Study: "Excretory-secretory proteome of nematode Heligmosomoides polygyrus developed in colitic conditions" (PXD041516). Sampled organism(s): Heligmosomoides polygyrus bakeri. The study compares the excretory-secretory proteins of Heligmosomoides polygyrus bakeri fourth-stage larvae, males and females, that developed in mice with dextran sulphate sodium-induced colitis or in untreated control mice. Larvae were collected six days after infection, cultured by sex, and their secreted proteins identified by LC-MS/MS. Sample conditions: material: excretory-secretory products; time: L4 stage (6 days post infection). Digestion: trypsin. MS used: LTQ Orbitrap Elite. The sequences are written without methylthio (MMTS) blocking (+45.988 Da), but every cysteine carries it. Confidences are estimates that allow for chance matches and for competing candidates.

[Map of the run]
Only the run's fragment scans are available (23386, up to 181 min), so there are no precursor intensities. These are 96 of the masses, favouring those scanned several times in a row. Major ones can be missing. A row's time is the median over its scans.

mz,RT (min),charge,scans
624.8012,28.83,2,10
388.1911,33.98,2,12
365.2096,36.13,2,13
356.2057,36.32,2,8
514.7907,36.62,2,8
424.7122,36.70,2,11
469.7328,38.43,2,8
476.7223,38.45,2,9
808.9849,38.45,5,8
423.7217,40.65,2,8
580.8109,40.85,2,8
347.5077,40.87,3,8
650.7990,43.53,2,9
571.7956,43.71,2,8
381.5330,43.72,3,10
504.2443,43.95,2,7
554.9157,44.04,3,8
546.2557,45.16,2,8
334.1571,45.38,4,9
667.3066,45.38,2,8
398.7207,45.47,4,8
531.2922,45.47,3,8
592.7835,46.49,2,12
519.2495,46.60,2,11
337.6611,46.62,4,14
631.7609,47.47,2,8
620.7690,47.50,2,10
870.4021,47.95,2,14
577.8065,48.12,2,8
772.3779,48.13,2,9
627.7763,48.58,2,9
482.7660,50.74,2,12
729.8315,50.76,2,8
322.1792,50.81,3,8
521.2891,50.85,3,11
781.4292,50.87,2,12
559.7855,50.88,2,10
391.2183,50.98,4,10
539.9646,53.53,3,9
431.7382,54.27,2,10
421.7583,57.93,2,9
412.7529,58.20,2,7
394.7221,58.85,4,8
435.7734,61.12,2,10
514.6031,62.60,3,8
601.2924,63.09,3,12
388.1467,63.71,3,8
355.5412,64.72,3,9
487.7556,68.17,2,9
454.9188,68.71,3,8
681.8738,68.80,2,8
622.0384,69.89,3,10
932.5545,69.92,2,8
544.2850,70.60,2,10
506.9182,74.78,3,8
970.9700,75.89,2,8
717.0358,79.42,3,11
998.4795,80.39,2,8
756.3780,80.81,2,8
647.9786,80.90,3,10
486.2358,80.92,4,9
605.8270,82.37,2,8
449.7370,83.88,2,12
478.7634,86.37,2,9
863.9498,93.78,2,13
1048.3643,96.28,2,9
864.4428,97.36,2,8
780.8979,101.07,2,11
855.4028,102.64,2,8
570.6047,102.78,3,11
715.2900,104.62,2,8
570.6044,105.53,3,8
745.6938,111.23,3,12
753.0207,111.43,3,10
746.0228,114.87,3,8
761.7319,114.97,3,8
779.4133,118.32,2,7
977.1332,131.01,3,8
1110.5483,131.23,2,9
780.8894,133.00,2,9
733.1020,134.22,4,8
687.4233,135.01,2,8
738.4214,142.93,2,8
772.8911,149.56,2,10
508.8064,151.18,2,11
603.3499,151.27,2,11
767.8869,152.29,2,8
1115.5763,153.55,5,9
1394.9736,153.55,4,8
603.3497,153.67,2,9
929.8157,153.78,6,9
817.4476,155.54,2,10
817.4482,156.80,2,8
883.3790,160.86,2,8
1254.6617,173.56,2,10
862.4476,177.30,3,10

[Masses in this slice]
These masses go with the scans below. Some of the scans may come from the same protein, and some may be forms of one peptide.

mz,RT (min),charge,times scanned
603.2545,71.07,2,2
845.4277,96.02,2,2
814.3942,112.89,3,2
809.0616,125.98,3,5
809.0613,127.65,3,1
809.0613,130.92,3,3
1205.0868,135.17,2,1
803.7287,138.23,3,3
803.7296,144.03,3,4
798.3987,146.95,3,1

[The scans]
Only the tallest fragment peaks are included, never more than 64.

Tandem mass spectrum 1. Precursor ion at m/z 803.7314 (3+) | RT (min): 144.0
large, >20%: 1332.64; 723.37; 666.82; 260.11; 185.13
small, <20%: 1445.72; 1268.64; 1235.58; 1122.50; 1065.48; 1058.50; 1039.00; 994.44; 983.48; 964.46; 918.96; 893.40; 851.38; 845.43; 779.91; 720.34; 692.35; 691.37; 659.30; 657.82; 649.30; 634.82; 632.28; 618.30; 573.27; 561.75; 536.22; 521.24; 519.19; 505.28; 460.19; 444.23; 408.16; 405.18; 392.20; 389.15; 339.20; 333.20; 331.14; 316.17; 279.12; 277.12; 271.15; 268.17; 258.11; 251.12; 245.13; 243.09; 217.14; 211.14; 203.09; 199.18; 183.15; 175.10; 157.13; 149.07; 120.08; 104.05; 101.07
Proposed sequence: LAMQEFMILPIGATSFHEAM[Oxidation]R
Reliability: 0.99
Fragment assignments: y_12++ at 666.82; y_13++ at 723.37; y_12 at 1332.64; b_2 at 185.13; internal MQ at 260.11; y_12-CH4SO++ at 634.82; M immonium at 104.05; internal FMI at 392.20; internal MQE at 389.15; internal FM at 279.12; y_12-CH4SO at 1268.64; y_10 at 1122.50; y_16++ at 918.96; y_14++ at 779.91; y_15++ at 845.43; internal EFM at 408.16; internal QE at 258.11; y_10++ at 561.75; a_2 at 157.13; internal EFMI at 521.24; internal LP-CO at 183.15; internal MI at 245.13; y_13-CH4SO++ at 691.37; y_17++ at 983.48; b_5 at 573.27; internal QEF at 405.18; internal LP at 211.14; y_5 at 659.30; internal MQEF at 536.22; b_4 at 444.23; y_8 at 994.44; y_12-H2O++ at 657.82; y_13 at 1445.72; internal AMQ at 331.14; b_3 at 316.17; internal MI-CO at 217.14; internal EF at 277.12; y_7 at 893.40; internal PIG at 268.17; y_10-CH4SO at 1058.50; y_11++ at 618.30; b_6 at 720.34; b_7 at 851.38; internal PIGA at 339.20; Q immonium at 101.07; F immonium at 120.08; y_18-NH3++ at 1039.00; y_11 at 1235.58; internal FMIL at 505.28; b_8 at 964.46; y_9 at 1065.48

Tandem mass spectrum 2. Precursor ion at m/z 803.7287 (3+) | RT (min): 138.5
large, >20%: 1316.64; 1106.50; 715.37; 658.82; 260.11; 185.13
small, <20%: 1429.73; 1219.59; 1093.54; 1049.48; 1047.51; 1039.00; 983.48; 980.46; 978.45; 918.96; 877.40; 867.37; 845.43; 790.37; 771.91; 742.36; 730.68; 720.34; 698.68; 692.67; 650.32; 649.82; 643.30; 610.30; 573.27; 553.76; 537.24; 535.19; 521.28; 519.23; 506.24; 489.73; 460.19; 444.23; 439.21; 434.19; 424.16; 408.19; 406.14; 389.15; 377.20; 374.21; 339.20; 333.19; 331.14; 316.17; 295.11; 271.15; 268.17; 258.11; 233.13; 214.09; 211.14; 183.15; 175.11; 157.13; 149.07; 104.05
The same precursor as scan 1, but 6 min earlier. A modification may sit on another residue here, which would move the fragments between the two sites. The peaks in common include scan 1's b_2, b_3, b_4, b_5, b_6, y_15++, y_16++ and y_17++.
Proposed sequence: LAMQEFM[Oxidation]ILPIGATSFHEAMR
Reliability: 0.99
Fragment assignments: y_12++ at 658.82; y_12 at 1316.64; y_13++ at 715.37; y_10 at 1106.50; b_2 at 185.13; internal MQ at 260.11; internal FM[Oxidation]I at 408.19; y_10++ at 553.76; y_16++ at 918.96; y_8 at 978.45; M immonium at 104.05; internal LP-CO at 183.15; b_7 at 867.37; internal FM[Oxidation] at 295.11; internal EFM[Oxidation] at 424.16; b_8 at 980.46; y_15++ at 845.43; a_2 at 157.13; internal MQE at 389.15; y_7 at 877.40; internal M[Oxidation]IL at 374.21; internal QE at 258.11; y_5 at 643.30; y_14++ at 771.91; internal EFM[Oxidation]I at 537.24; y_17++ at 983.48; y_13 at 1429.73; internal EFM[Oxidation]-H2O at 406.14; b_5 at 573.27; y_11 at 1219.59; y_19+++ at 742.36; y_9 at 1049.48; b_4 at 444.23; internal PIG at 268.17; y_8++ at 489.73; internal LP at 211.14; y_6 at 790.37; b_6 at 720.34; b_3 at 316.17; y_4 at 506.24; y_3 at 377.20; y_18++ at 1047.51; y_11++ at 610.30; internal FM[Oxidation]IL at 521.28; internal AMQ at 331.14; internal PIGA at 339.20; y_18-NH3++ at 1039.00; internal AMQE at 460.19; b_9 at 1093.54; y_18+++ at 698.68; y_12-H2O++ at 649.82; y_7++ at 439.21

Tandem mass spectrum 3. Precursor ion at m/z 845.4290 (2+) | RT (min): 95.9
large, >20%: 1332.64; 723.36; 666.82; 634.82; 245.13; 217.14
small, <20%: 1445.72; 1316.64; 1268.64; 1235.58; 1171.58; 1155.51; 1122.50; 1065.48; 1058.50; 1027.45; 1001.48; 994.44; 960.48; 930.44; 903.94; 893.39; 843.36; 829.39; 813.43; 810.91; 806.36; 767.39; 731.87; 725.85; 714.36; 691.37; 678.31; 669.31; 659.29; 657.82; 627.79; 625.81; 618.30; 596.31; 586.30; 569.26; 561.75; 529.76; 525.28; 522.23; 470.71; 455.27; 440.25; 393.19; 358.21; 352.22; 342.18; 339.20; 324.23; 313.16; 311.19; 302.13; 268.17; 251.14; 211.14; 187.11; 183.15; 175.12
Against scan 1, this peptide measures about 719.33 Da lighter. Shared peaks include that scan's y_10, y_10++, y_11, y_11++, y_12, y_12++, y_13 and y_13++. Moved by the same mass: that scan's b_8 to 245.13 (b_2 here).
Proposed sequence: MILPIGATSFHEAM[Oxidation]R
Reliability: 0.99
Fragment assignments: y_12++ at 666.82; b_2 at 245.13; a_2 at 217.14; y_13++ at 723.36; y_12 at 1332.64; y_12-CH4SO++ at 634.82; y_10 at 1122.50; y_12-CH4SO at 1268.64; internal LP-CO at 183.15; y_10++ at 561.75; b_3 at 358.21; y_13-CH4SO++ at 691.37; y_12-H2O++ at 657.82; internal LP at 211.14; y_8 at 994.44; y_10-CH4SO at 1058.50; y_11++ at 618.30; internal PIGA at 339.20; internal PIG at 268.17; y_5 at 659.29; b_4 at 455.27; y_7 at 893.39; y_9 at 1065.48; y_11 at 1235.58; precursor-CH4SO++ at 813.43; y_6 at 806.36; y_3 at 393.19; y_8-CH4SO at 930.44; y_4 at 522.23; y_13-H2O++ at 714.36; y_10-CH4SO++ at 529.76; y_13 at 1445.72; y_1 at 175.12; internal ILP at 324.23; y_7-CH4SO at 829.39; y_11-CH4SO at 1171.58; internal PIGAT at 440.25; y_11-CH4SO++ at 586.30; y_9-CH4SO at 1001.48

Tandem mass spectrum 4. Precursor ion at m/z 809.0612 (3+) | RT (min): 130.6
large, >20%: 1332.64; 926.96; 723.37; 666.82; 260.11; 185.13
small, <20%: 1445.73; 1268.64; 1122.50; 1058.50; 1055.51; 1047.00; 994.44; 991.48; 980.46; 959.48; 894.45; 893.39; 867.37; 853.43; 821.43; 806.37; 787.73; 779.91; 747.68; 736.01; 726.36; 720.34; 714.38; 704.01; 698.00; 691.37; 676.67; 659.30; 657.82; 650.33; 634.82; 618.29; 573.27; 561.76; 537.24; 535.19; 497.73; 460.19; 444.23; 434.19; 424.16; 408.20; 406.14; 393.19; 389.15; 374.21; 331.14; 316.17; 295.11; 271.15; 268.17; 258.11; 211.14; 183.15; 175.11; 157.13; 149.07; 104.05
Against scan 1, the neutral mass is about 15.99 Da heavier. Recurring here: that scan's y_8, y_10, y_10++, y_12, y_12++, y_13, y_13++ and y_14++. Moved by the same mass, divided by the ion's charge: scan 1's b_7 to 867.37, b_8 to 980.46, y_15++ to 853.43, y_16++ to 926.96, y_17++ to 991.48.
Proposed sequence: LAMQEFM[Oxidation]ILPIGATSFHEAM[Oxidation]R
Reliability: 0.99
Fragment assignments: y_12++ at 666.82; y_12 at 1332.64; y_13++ at 723.37; b_2 at 185.13; internal MQ at 260.11; y_16++ at 926.96; y_10 at 1122.50; y_12-CH4SO at 1268.64; internal FM[Oxidation]I at 408.20; y_12-CH4SO++ at 634.82; M immonium at 104.05; y_15++ at 853.43; y_17++ at 991.48; y_10++ at 561.76; y_14++ at 779.91; internal FM[Oxidation] at 295.11; internal MQE at 389.15; internal EFM[Oxidation] at 424.16; a_2 at 157.13; internal M[Oxidation]IL at 374.21; internal EFM[Oxidation]I at 537.24; internal QE at 258.11; b_8 at 980.46; internal LP-CO at 183.15; y_5 at 659.30; b_7 at 867.37; b_5 at 573.27; b_4 at 444.23; y_8 at 994.44; internal EFM[Oxidation]-H2O at 406.14; y_10-CH4SO at 1058.50; y_18+++ at 704.01; b_3 at 316.17; y_18++ at 1055.51; y_7 at 893.39; precursor-CH4SO+++ at 787.73; y_15-CH4SO++ at 821.43; internal AMQ at 331.14; y_17-CH4SO++ at 959.48; internal PIG at 268.17; y_18-NH3++ at 1047.00; y_13 at 1445.73; y_12-H2O++ at 657.82; y_8++ at 497.73; internal AMQE at 460.19; y_6 at 806.37; b_6 at 720.34; internal LP at 211.14; y_3 at 393.19

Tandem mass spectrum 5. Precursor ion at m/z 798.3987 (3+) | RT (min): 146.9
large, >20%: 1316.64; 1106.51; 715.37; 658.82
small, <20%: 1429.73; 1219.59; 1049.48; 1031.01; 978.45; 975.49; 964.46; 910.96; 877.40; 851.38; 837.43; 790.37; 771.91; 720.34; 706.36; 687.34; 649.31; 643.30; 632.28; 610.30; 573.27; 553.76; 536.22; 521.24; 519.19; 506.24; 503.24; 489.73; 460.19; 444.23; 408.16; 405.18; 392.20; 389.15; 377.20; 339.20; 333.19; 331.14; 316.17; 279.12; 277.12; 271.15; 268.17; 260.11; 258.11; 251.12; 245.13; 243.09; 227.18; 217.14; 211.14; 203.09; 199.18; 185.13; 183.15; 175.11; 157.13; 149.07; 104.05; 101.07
Relative to scan 2, the neutral mass is about 15.99 Da lighter. Recurring here: that scan's y_10++, y_11, y_11++, y_12, y_12++, y_13, y_13++ and y_14++. Shifted by that mass, divided by the ion's charge: that scan's b_7 to 851.38, b_8 to 964.46, y_15++ to 837.43, y_16++ to 910.96, y_17++ to 975.49.
Proposed sequence: LAMQEFMILPIGATSFHEAMR
Reliability: 0.99
Fragment assignments: y_12++ at 658.82; y_12 at 1316.64; y_13++ at 715.37; y_10 at 1106.51; b_2 at 185.13; internal MQ at 260.11; internal FMI at 392.20; M immonium at 104.05; y_10++ at 553.76; internal FM at 279.12; internal MQE at 389.15; internal LP-CO at 183.15; internal EFM at 408.16; internal QE at 258.11; internal MI at 245.13; a_2 at 157.13; y_8 at 978.45; y_15++ at 837.43; y_13 at 1429.73; internal EFMI at 521.24; y_16++ at 910.96; y_14++ at 771.91; internal LP at 211.14; b_5 at 573.27; y_7 at 877.40; y_11 at 1219.59; internal MQEF at 536.22; y_5 at 643.30; b_7 at 851.38; b_3 at 316.17; internal PIG at 268.17; internal QEF at 405.18; b_4 at 444.23; y_17++ at 975.49; y_11++ at 610.30; internal EF at 277.12; y_9 at 1049.48; internal MI-CO at 217.14; internal AMQ at 331.14; b_8 at 964.46; b_6 at 720.34; internal PIGA at 339.20; y_4 at 506.24; y_6 at 790.37; Q immonium at 101.07; y_3 at 377.20; y_8++ at 489.73; internal FM-CO at 251.12; y_18-NH3++ at 1031.01; y_13-H2O++ at 706.36; internal IL-CO at 199.18; internal IL at 227.18

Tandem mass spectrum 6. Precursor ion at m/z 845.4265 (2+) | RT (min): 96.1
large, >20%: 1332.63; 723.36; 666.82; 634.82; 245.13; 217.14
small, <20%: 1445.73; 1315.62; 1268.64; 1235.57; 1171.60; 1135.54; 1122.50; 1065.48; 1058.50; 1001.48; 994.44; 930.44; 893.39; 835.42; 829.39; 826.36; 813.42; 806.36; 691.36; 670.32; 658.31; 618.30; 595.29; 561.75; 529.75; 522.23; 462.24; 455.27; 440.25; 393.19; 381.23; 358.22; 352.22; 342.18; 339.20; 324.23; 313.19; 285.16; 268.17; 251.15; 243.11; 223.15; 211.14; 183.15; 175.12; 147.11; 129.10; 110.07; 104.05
Same precursor as scan 3 and at about the same time. Recurring here: that scan's y_10, y_10++, y_11, y_11++, y_12, y_12++, y_13 and y_13++.
Proposed sequence: MILPIGATSFHEAM[Oxidation]R
Reliability: 0.99
Fragment assignments: y_12++ at 666.82; b_2 at 245.13; y_12 at 1332.63; y_13++ at 723.36; a_2 at 217.14; y_12-CH4SO++ at 634.82; y_10 at 1122.50; y_12-CH4SO at 1268.64; y_10++ at 561.75; y_8 at 994.44; y_13-CH4SO++ at 691.36; internal LP-CO at 183.15; y_10-CH4SO at 1058.50; b_3 at 358.22; internal LP at 211.14; y_12-NH3++ at 658.31; y_7 at 893.39; y_11 at 1235.57; y_11++ at 618.30; y_9 at 1065.48; internal PIGA at 339.20; b_4 at 455.27; y_13 at 1445.73; precursor-CH4SO++ at 813.42; internal PIG at 268.17; y_8-CH4SO at 930.44; y_9-CH4SO at 1001.48; y_3 at 393.19; y_6 at 806.36; y_4 at 522.23; y_10-CH4SO++ at 529.75; H immonium at 110.07; y_7-CH4SO at 829.39; internal ILP at 324.23; y_12-NH3 at 1315.62; y_1 at 175.12; M immonium at 104.05

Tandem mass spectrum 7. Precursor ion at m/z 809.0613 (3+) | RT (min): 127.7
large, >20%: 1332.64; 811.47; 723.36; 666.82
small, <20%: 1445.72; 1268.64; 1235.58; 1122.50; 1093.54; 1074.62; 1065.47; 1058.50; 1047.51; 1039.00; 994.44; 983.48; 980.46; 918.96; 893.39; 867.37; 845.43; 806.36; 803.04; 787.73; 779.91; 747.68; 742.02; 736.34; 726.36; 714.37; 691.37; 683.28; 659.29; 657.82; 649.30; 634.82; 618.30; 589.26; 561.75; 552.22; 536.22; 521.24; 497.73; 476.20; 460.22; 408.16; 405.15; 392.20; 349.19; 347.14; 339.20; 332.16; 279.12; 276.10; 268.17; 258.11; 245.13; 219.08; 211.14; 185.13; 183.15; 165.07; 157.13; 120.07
The same precursor as scan 4, but 3 min earlier. A modification may sit on another residue here, which would move the fragments between the two sites. The peaks in common include that scan's y_8++, y_10, y_10++, y_12, y_12++, y_13, y_13++ and y_14++.
Proposed sequence: LAM[Oxidation]QEFMILPIGATSFHEAM[Oxidation]R
Reliability: 0.99
Fragment assignments: y_12++ at 666.82; y_12 at 1332.64; y_13++ at 723.36; y_12-CH4SO++ at 634.82; y_16++ at 918.96; y_10 at 1122.50; y_15++ at 845.43; y_14++ at 779.91; internal FMI at 392.20; y_12-CH4SO at 1268.64; internal M[Oxidation]Q at 276.10; b_3 at 332.16; y_10++ at 561.75; b_7 at 867.37; internal FM at 279.12; b_5 at 589.26; b_6 at 736.34; b_2 at 185.13; y_17++ at 983.48; b_8 at 980.46; b_3-CH4SO at 268.17; y_8 at 994.44; precursor-CH4SO+++ at 787.73; y_7 at 893.39; internal EFMI at 521.24; y_12-H2O++ at 657.82; internal EFM at 408.16; y_5 at 659.29; b_4 at 460.22; y_10-CH4SO at 1058.50; y_18++ at 1047.51; y_13 at 1445.72; internal MI at 245.13; internal QE at 258.11; y_18-NH3++ at 1039.00; y_11 at 1235.58; y_6 at 806.36; internal M[Oxidation]QEF at 552.22; a_2 at 157.13; internal PIGA at 339.20; internal AM[Oxidation] at 219.08; y_9 at 1065.47; y_11++ at 618.30; y_8++ at 497.73; internal QEFM at 536.22; b_9 at 1093.54

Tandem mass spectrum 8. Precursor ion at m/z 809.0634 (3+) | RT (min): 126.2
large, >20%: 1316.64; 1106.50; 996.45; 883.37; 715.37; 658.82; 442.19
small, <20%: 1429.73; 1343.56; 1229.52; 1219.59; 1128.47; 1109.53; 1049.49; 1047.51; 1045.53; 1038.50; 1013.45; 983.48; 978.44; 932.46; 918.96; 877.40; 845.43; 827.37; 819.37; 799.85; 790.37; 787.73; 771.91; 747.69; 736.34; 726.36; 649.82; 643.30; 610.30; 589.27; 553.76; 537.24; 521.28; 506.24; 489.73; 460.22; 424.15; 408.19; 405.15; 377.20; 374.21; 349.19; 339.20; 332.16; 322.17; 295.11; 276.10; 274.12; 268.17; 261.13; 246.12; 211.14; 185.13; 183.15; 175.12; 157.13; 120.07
The same precursor as scan 7. A modification may sit on another residue here, which would move the fragments between the two sites. Recurring here: scan 7's b_3, b_4, b_5, b_6, y_15++, y_16++, y_17++ and y_18++.
Proposed sequence: LAM[Oxidation]QEFM[Oxidation]ILPIGATSFHEAMR
Reliability: 0.99
Fragment assignments: y_12++ at 658.82; y_12 at 1316.64; y_10 at 1106.50; y_13++ at 715.37; b_7 at 883.37; b_8 at 996.45; y_10++ at 553.76; y_8 at 978.44; b_3 at 332.16; y_16++ at 918.96; internal FM[Oxidation]I at 408.19; internal M[Oxidation]Q at 276.10; y_7 at 877.40; b_5 at 589.27; y_19+++ at 747.69; b_6 at 736.34; b_3-CH4SO at 268.17; b_2 at 185.13; y_5 at 643.30; internal FM[Oxidation] at 295.11; y_15++ at 845.43; b_9 at 1109.53; internal M[Oxidation]QE at 405.15; y_12-H2O++ at 649.82; y_9 at 1049.49; internal LP at 211.14; y_11 at 1219.59; y_14++ at 771.91; y_6 at 790.37; precursor-CH4SO+++ at 787.73; y_1 at 175.12; y_18++ at 1047.51; y_17++ at 983.48; b_4 at 460.22; y_8++ at 489.73; internal M[Oxidation]IL at 374.21; y_4 at 506.24; internal EFM[Oxidation] at 424.15; y_13 at 1429.73; y_18-H2O++ at 1038.50; b_8-CH4SO at 932.46; internal M[Oxidation]I at 261.13; b_7-CH4SO at 819.37; b_9-CH4SO at 1045.53; y_11++ at 610.30; a_2 at 157.13; y_3 at 377.20; internal EFM[Oxidation]I at 537.24; internal FM[Oxidation]IL at 521.28; internal PIGA at 339.20

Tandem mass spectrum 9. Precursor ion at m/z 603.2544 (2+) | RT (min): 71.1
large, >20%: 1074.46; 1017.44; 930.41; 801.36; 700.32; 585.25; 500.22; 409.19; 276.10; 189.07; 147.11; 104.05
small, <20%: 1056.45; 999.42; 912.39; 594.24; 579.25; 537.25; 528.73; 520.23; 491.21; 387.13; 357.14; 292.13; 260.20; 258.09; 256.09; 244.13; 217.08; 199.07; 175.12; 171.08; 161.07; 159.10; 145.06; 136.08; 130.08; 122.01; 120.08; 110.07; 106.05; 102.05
Proposed sequence: MGSETYQCLK
Reliability: 0.99
Fragment assignments: y_9 at 1074.46; M immonium at 104.05; b_2 at 189.07; y_6 at 801.36; y_8 at 1017.44; y_5 at 700.32; y_3 at 409.19; y_7 at 930.41; y_1 at 147.11; y_8-H2O++ at 500.22; b_3 at 276.10; y_4 at 537.25; y_9-H2O at 1056.45; a_2 at 161.07; internal SE at 217.08; y_9-H2O++ at 528.73; Y immonium at 136.08; y_2 at 260.20; y_4-NH3 at 520.23; precursor-H2O++ at 594.24; b_4-H2O at 387.13; b_3-H2O at 258.09; y_7-H2O at 912.39; internal YQ at 292.13; y_8-H2O at 999.42; internal SE-H2O at 199.07; internal GS at 145.06; E immonium at 102.05

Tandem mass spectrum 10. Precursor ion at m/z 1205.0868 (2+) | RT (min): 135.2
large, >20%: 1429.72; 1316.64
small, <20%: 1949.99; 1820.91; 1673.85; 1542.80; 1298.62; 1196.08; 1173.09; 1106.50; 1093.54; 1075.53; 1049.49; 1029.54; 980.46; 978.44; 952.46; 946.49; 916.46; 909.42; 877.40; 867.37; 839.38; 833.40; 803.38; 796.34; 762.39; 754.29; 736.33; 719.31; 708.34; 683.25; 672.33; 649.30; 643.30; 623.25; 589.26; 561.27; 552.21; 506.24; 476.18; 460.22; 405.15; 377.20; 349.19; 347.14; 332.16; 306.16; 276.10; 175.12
Same neutral mass as scan 2, at another charge, but 3 min earlier. A modification may sit on another residue here, which would move the fragments between the two sites. Recurring here: that scan's y_4, y_5, y_7, y_8, y_9, y_10, y_12 and y_13.
Proposed sequence: LAM[Oxidation]QEFMILPIGATSFHEAMR
Reliability: 0.99
Fragment assignments: y_12 at 1316.64; y_13 at 1429.72; b_8 at 980.46; b_7 at 867.37; y_14 at 1542.80; y_10 at 1106.50; b_6 at 736.33; precursor-CH4SO++ at 1173.09; b_5 at 589.26; y_15 at 1673.85; b_9 at 1093.54; y_16 at 1820.91; b_8-CH4SO at 916.46; y_8 at 978.44; b_7-CH4SO at 803.38; y_3 at 377.20; internal M[Oxidation]Q at 276.10; y_5 at 643.30; a_8 at 952.46; b_4 at 460.22; y_9 at 1049.49; b_9-CH4SO at 1029.54; y_7 at 877.40; y_4 at 506.24; precursor-H2O++ at 1196.08; b_3 at 332.16; a_7 at 839.38; b_6-CH4SO at 672.33; internal M[Oxidation]QEF at 552.21; y_1 at 175.12; a_6 at 708.34; internal AM[Oxidation]QE at 476.18; a_5 at 561.27; internal AM[Oxidation]Q at 347.14; y_2 at 306.16; b_9-H2O at 1075.53

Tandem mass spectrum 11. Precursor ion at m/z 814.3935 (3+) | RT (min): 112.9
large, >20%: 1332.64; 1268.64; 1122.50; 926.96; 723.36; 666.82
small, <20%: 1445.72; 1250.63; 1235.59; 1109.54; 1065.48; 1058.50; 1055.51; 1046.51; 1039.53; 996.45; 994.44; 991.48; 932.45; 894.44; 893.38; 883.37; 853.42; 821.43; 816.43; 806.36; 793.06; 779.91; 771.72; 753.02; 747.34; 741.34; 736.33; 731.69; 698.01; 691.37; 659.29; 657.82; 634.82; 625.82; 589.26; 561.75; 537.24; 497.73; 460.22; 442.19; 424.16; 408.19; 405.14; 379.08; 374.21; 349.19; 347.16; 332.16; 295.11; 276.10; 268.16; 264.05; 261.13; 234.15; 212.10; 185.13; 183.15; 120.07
Proposed sequence: LAM[Dioxidation]QEFMILPIGATSFHEAM[Oxidation]R
Reliability: 0.45
Competing matches: LAMQEFM[Dioxidation]ILPIGATSFHEAM[Oxidation]R 0.40
Fragment assignments, taking the likeliest candidate: y_12++ at 666.82; y_12 at 1332.64; y_13++ at 723.36; y_12-CH4SO at 1268.64; y_10 at 1122.50; y_19+++ at 753.02; b_7 at 883.37; y_12-CH4SO++ at 634.82; b_8 at 996.45; y_10++ at 561.75; precursor-CH4SO+++ at 793.06; b_2 at 185.13; y_14++ at 779.91; y_5 at 659.29; internal PIG at 268.16; y_8 at 994.44; y_10-CH4SO at 1058.50; y_13-CH4SO++ at 691.37; b_9 at 1109.54; y_8++ at 497.73; y_6 at 806.36; y_13 at 1445.72; y_12-H2O++ at 657.82; y_11 at 1235.59; y_9 at 1065.48

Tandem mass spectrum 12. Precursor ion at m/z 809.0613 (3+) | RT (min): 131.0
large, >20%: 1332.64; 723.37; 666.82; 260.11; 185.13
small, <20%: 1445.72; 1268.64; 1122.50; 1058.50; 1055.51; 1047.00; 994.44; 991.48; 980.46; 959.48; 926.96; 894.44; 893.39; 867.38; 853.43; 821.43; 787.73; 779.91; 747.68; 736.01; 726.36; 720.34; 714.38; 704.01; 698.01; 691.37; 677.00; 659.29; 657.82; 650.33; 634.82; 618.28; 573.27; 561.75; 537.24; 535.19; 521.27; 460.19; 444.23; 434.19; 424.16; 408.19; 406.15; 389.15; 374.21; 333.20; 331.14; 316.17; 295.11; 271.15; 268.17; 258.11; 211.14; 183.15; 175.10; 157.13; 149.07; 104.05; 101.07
Same precursor as scan 7, but 3 min later. A modification may sit on another residue here, which would move the fragments between the two sites. Shared peaks include scan 7's y_8, y_10, y_10++, y_12, y_12++, y_13, y_13++ and y_14++.
Proposed sequence: LAMQEFM[Oxidation]ILPIGATSFHEAM[Oxidation]R
Reliability: 0.99
Fragment assignments: y_12++ at 666.82; y_12 at 1332.64; y_13++ at 723.37; b_2 at 185.13; internal MQ at 260.11; y_16++ at 926.96; internal FM[Oxidation]I at 408.19; y_10 at 1122.50; y_12-CH4SO++ at 634.82; y_12-CH4SO at 1268.64; M immonium at 104.05; y_15++ at 853.43; y_10++ at 561.75; y_14++ at 779.91; internal MQE at 389.15; y_17++ at 991.48; internal FM[Oxidation] at 295.11; a_2 at 157.13; internal QE at 258.11; internal LP-CO at 183.15; internal EFM[Oxidation]I at 537.24; b_5 at 573.27; internal M[Oxidation]IL at 374.21; y_5 at 659.29; b_7 at 867.38; b_4 at 444.23; b_8 at 980.46; y_8 at 994.44; b_3 at 316.17; y_10-CH4SO at 1058.50; internal AMQ at 331.14; y_18+++ at 704.01; y_18-NH3++ at 1047.00; y_12-H2O++ at 657.82; internal PIG at 268.17; y_15-CH4SO++ at 821.43; y_18++ at 1055.51; y_13 at 1445.72; internal LP at 211.14; precursor-CH4SO+++ at 787.73; Q immonium at 101.07; y_17-CH4SO++ at 959.48; b_6 at 720.34

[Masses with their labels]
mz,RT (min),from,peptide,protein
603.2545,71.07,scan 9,MGSETYQCLK,Enolase (A0A183GB30)
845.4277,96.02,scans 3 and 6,MILPIGATSFHEAM[Oxidation]R,Enolase (A0A183GB30)
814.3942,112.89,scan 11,LAM[Dioxidation]QEFMILPIGATSFHEAM[Oxidation]R (site uncertain),Enolase (A0A183GB30)
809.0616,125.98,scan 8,LAM[Oxidation]QEFM[Oxidation]ILPIGATSFHEAMR,Enolase (A0A183GB30)
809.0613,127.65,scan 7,LAM[Oxidation]QEFMILPIGATSFHEAM[Oxidation]R,Enolase (A0A183GB30)
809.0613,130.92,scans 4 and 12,LAMQEFM[Oxidation]ILPIGATSFHEAM[Oxidation]R,Enolase (A0A183GB30)
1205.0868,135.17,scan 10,LAM[Oxidation]QEFMILPIGATSFHEAMR,Enolase (A0A183GB30)
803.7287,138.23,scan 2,LAMQEFM[Oxidation]ILPIGATSFHEAMR,Enolase (A0A183GB30)
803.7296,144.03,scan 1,LAMQEFMILPIGATSFHEAM[Oxidation]R,Enolase (A0A183GB30)
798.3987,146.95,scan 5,LAMQEFMILPIGATSFHEAMR,Enolase (A0A183GB30)

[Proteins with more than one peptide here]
- Scans 1, 2, 3, 4, 5, 6, 7, 8, 9, 10, 11 and 12: 3 peptides of Enolase (HPBE_LOCUS19274, A0A183GB30). These scans cover residues 163-193 of its 402 residues.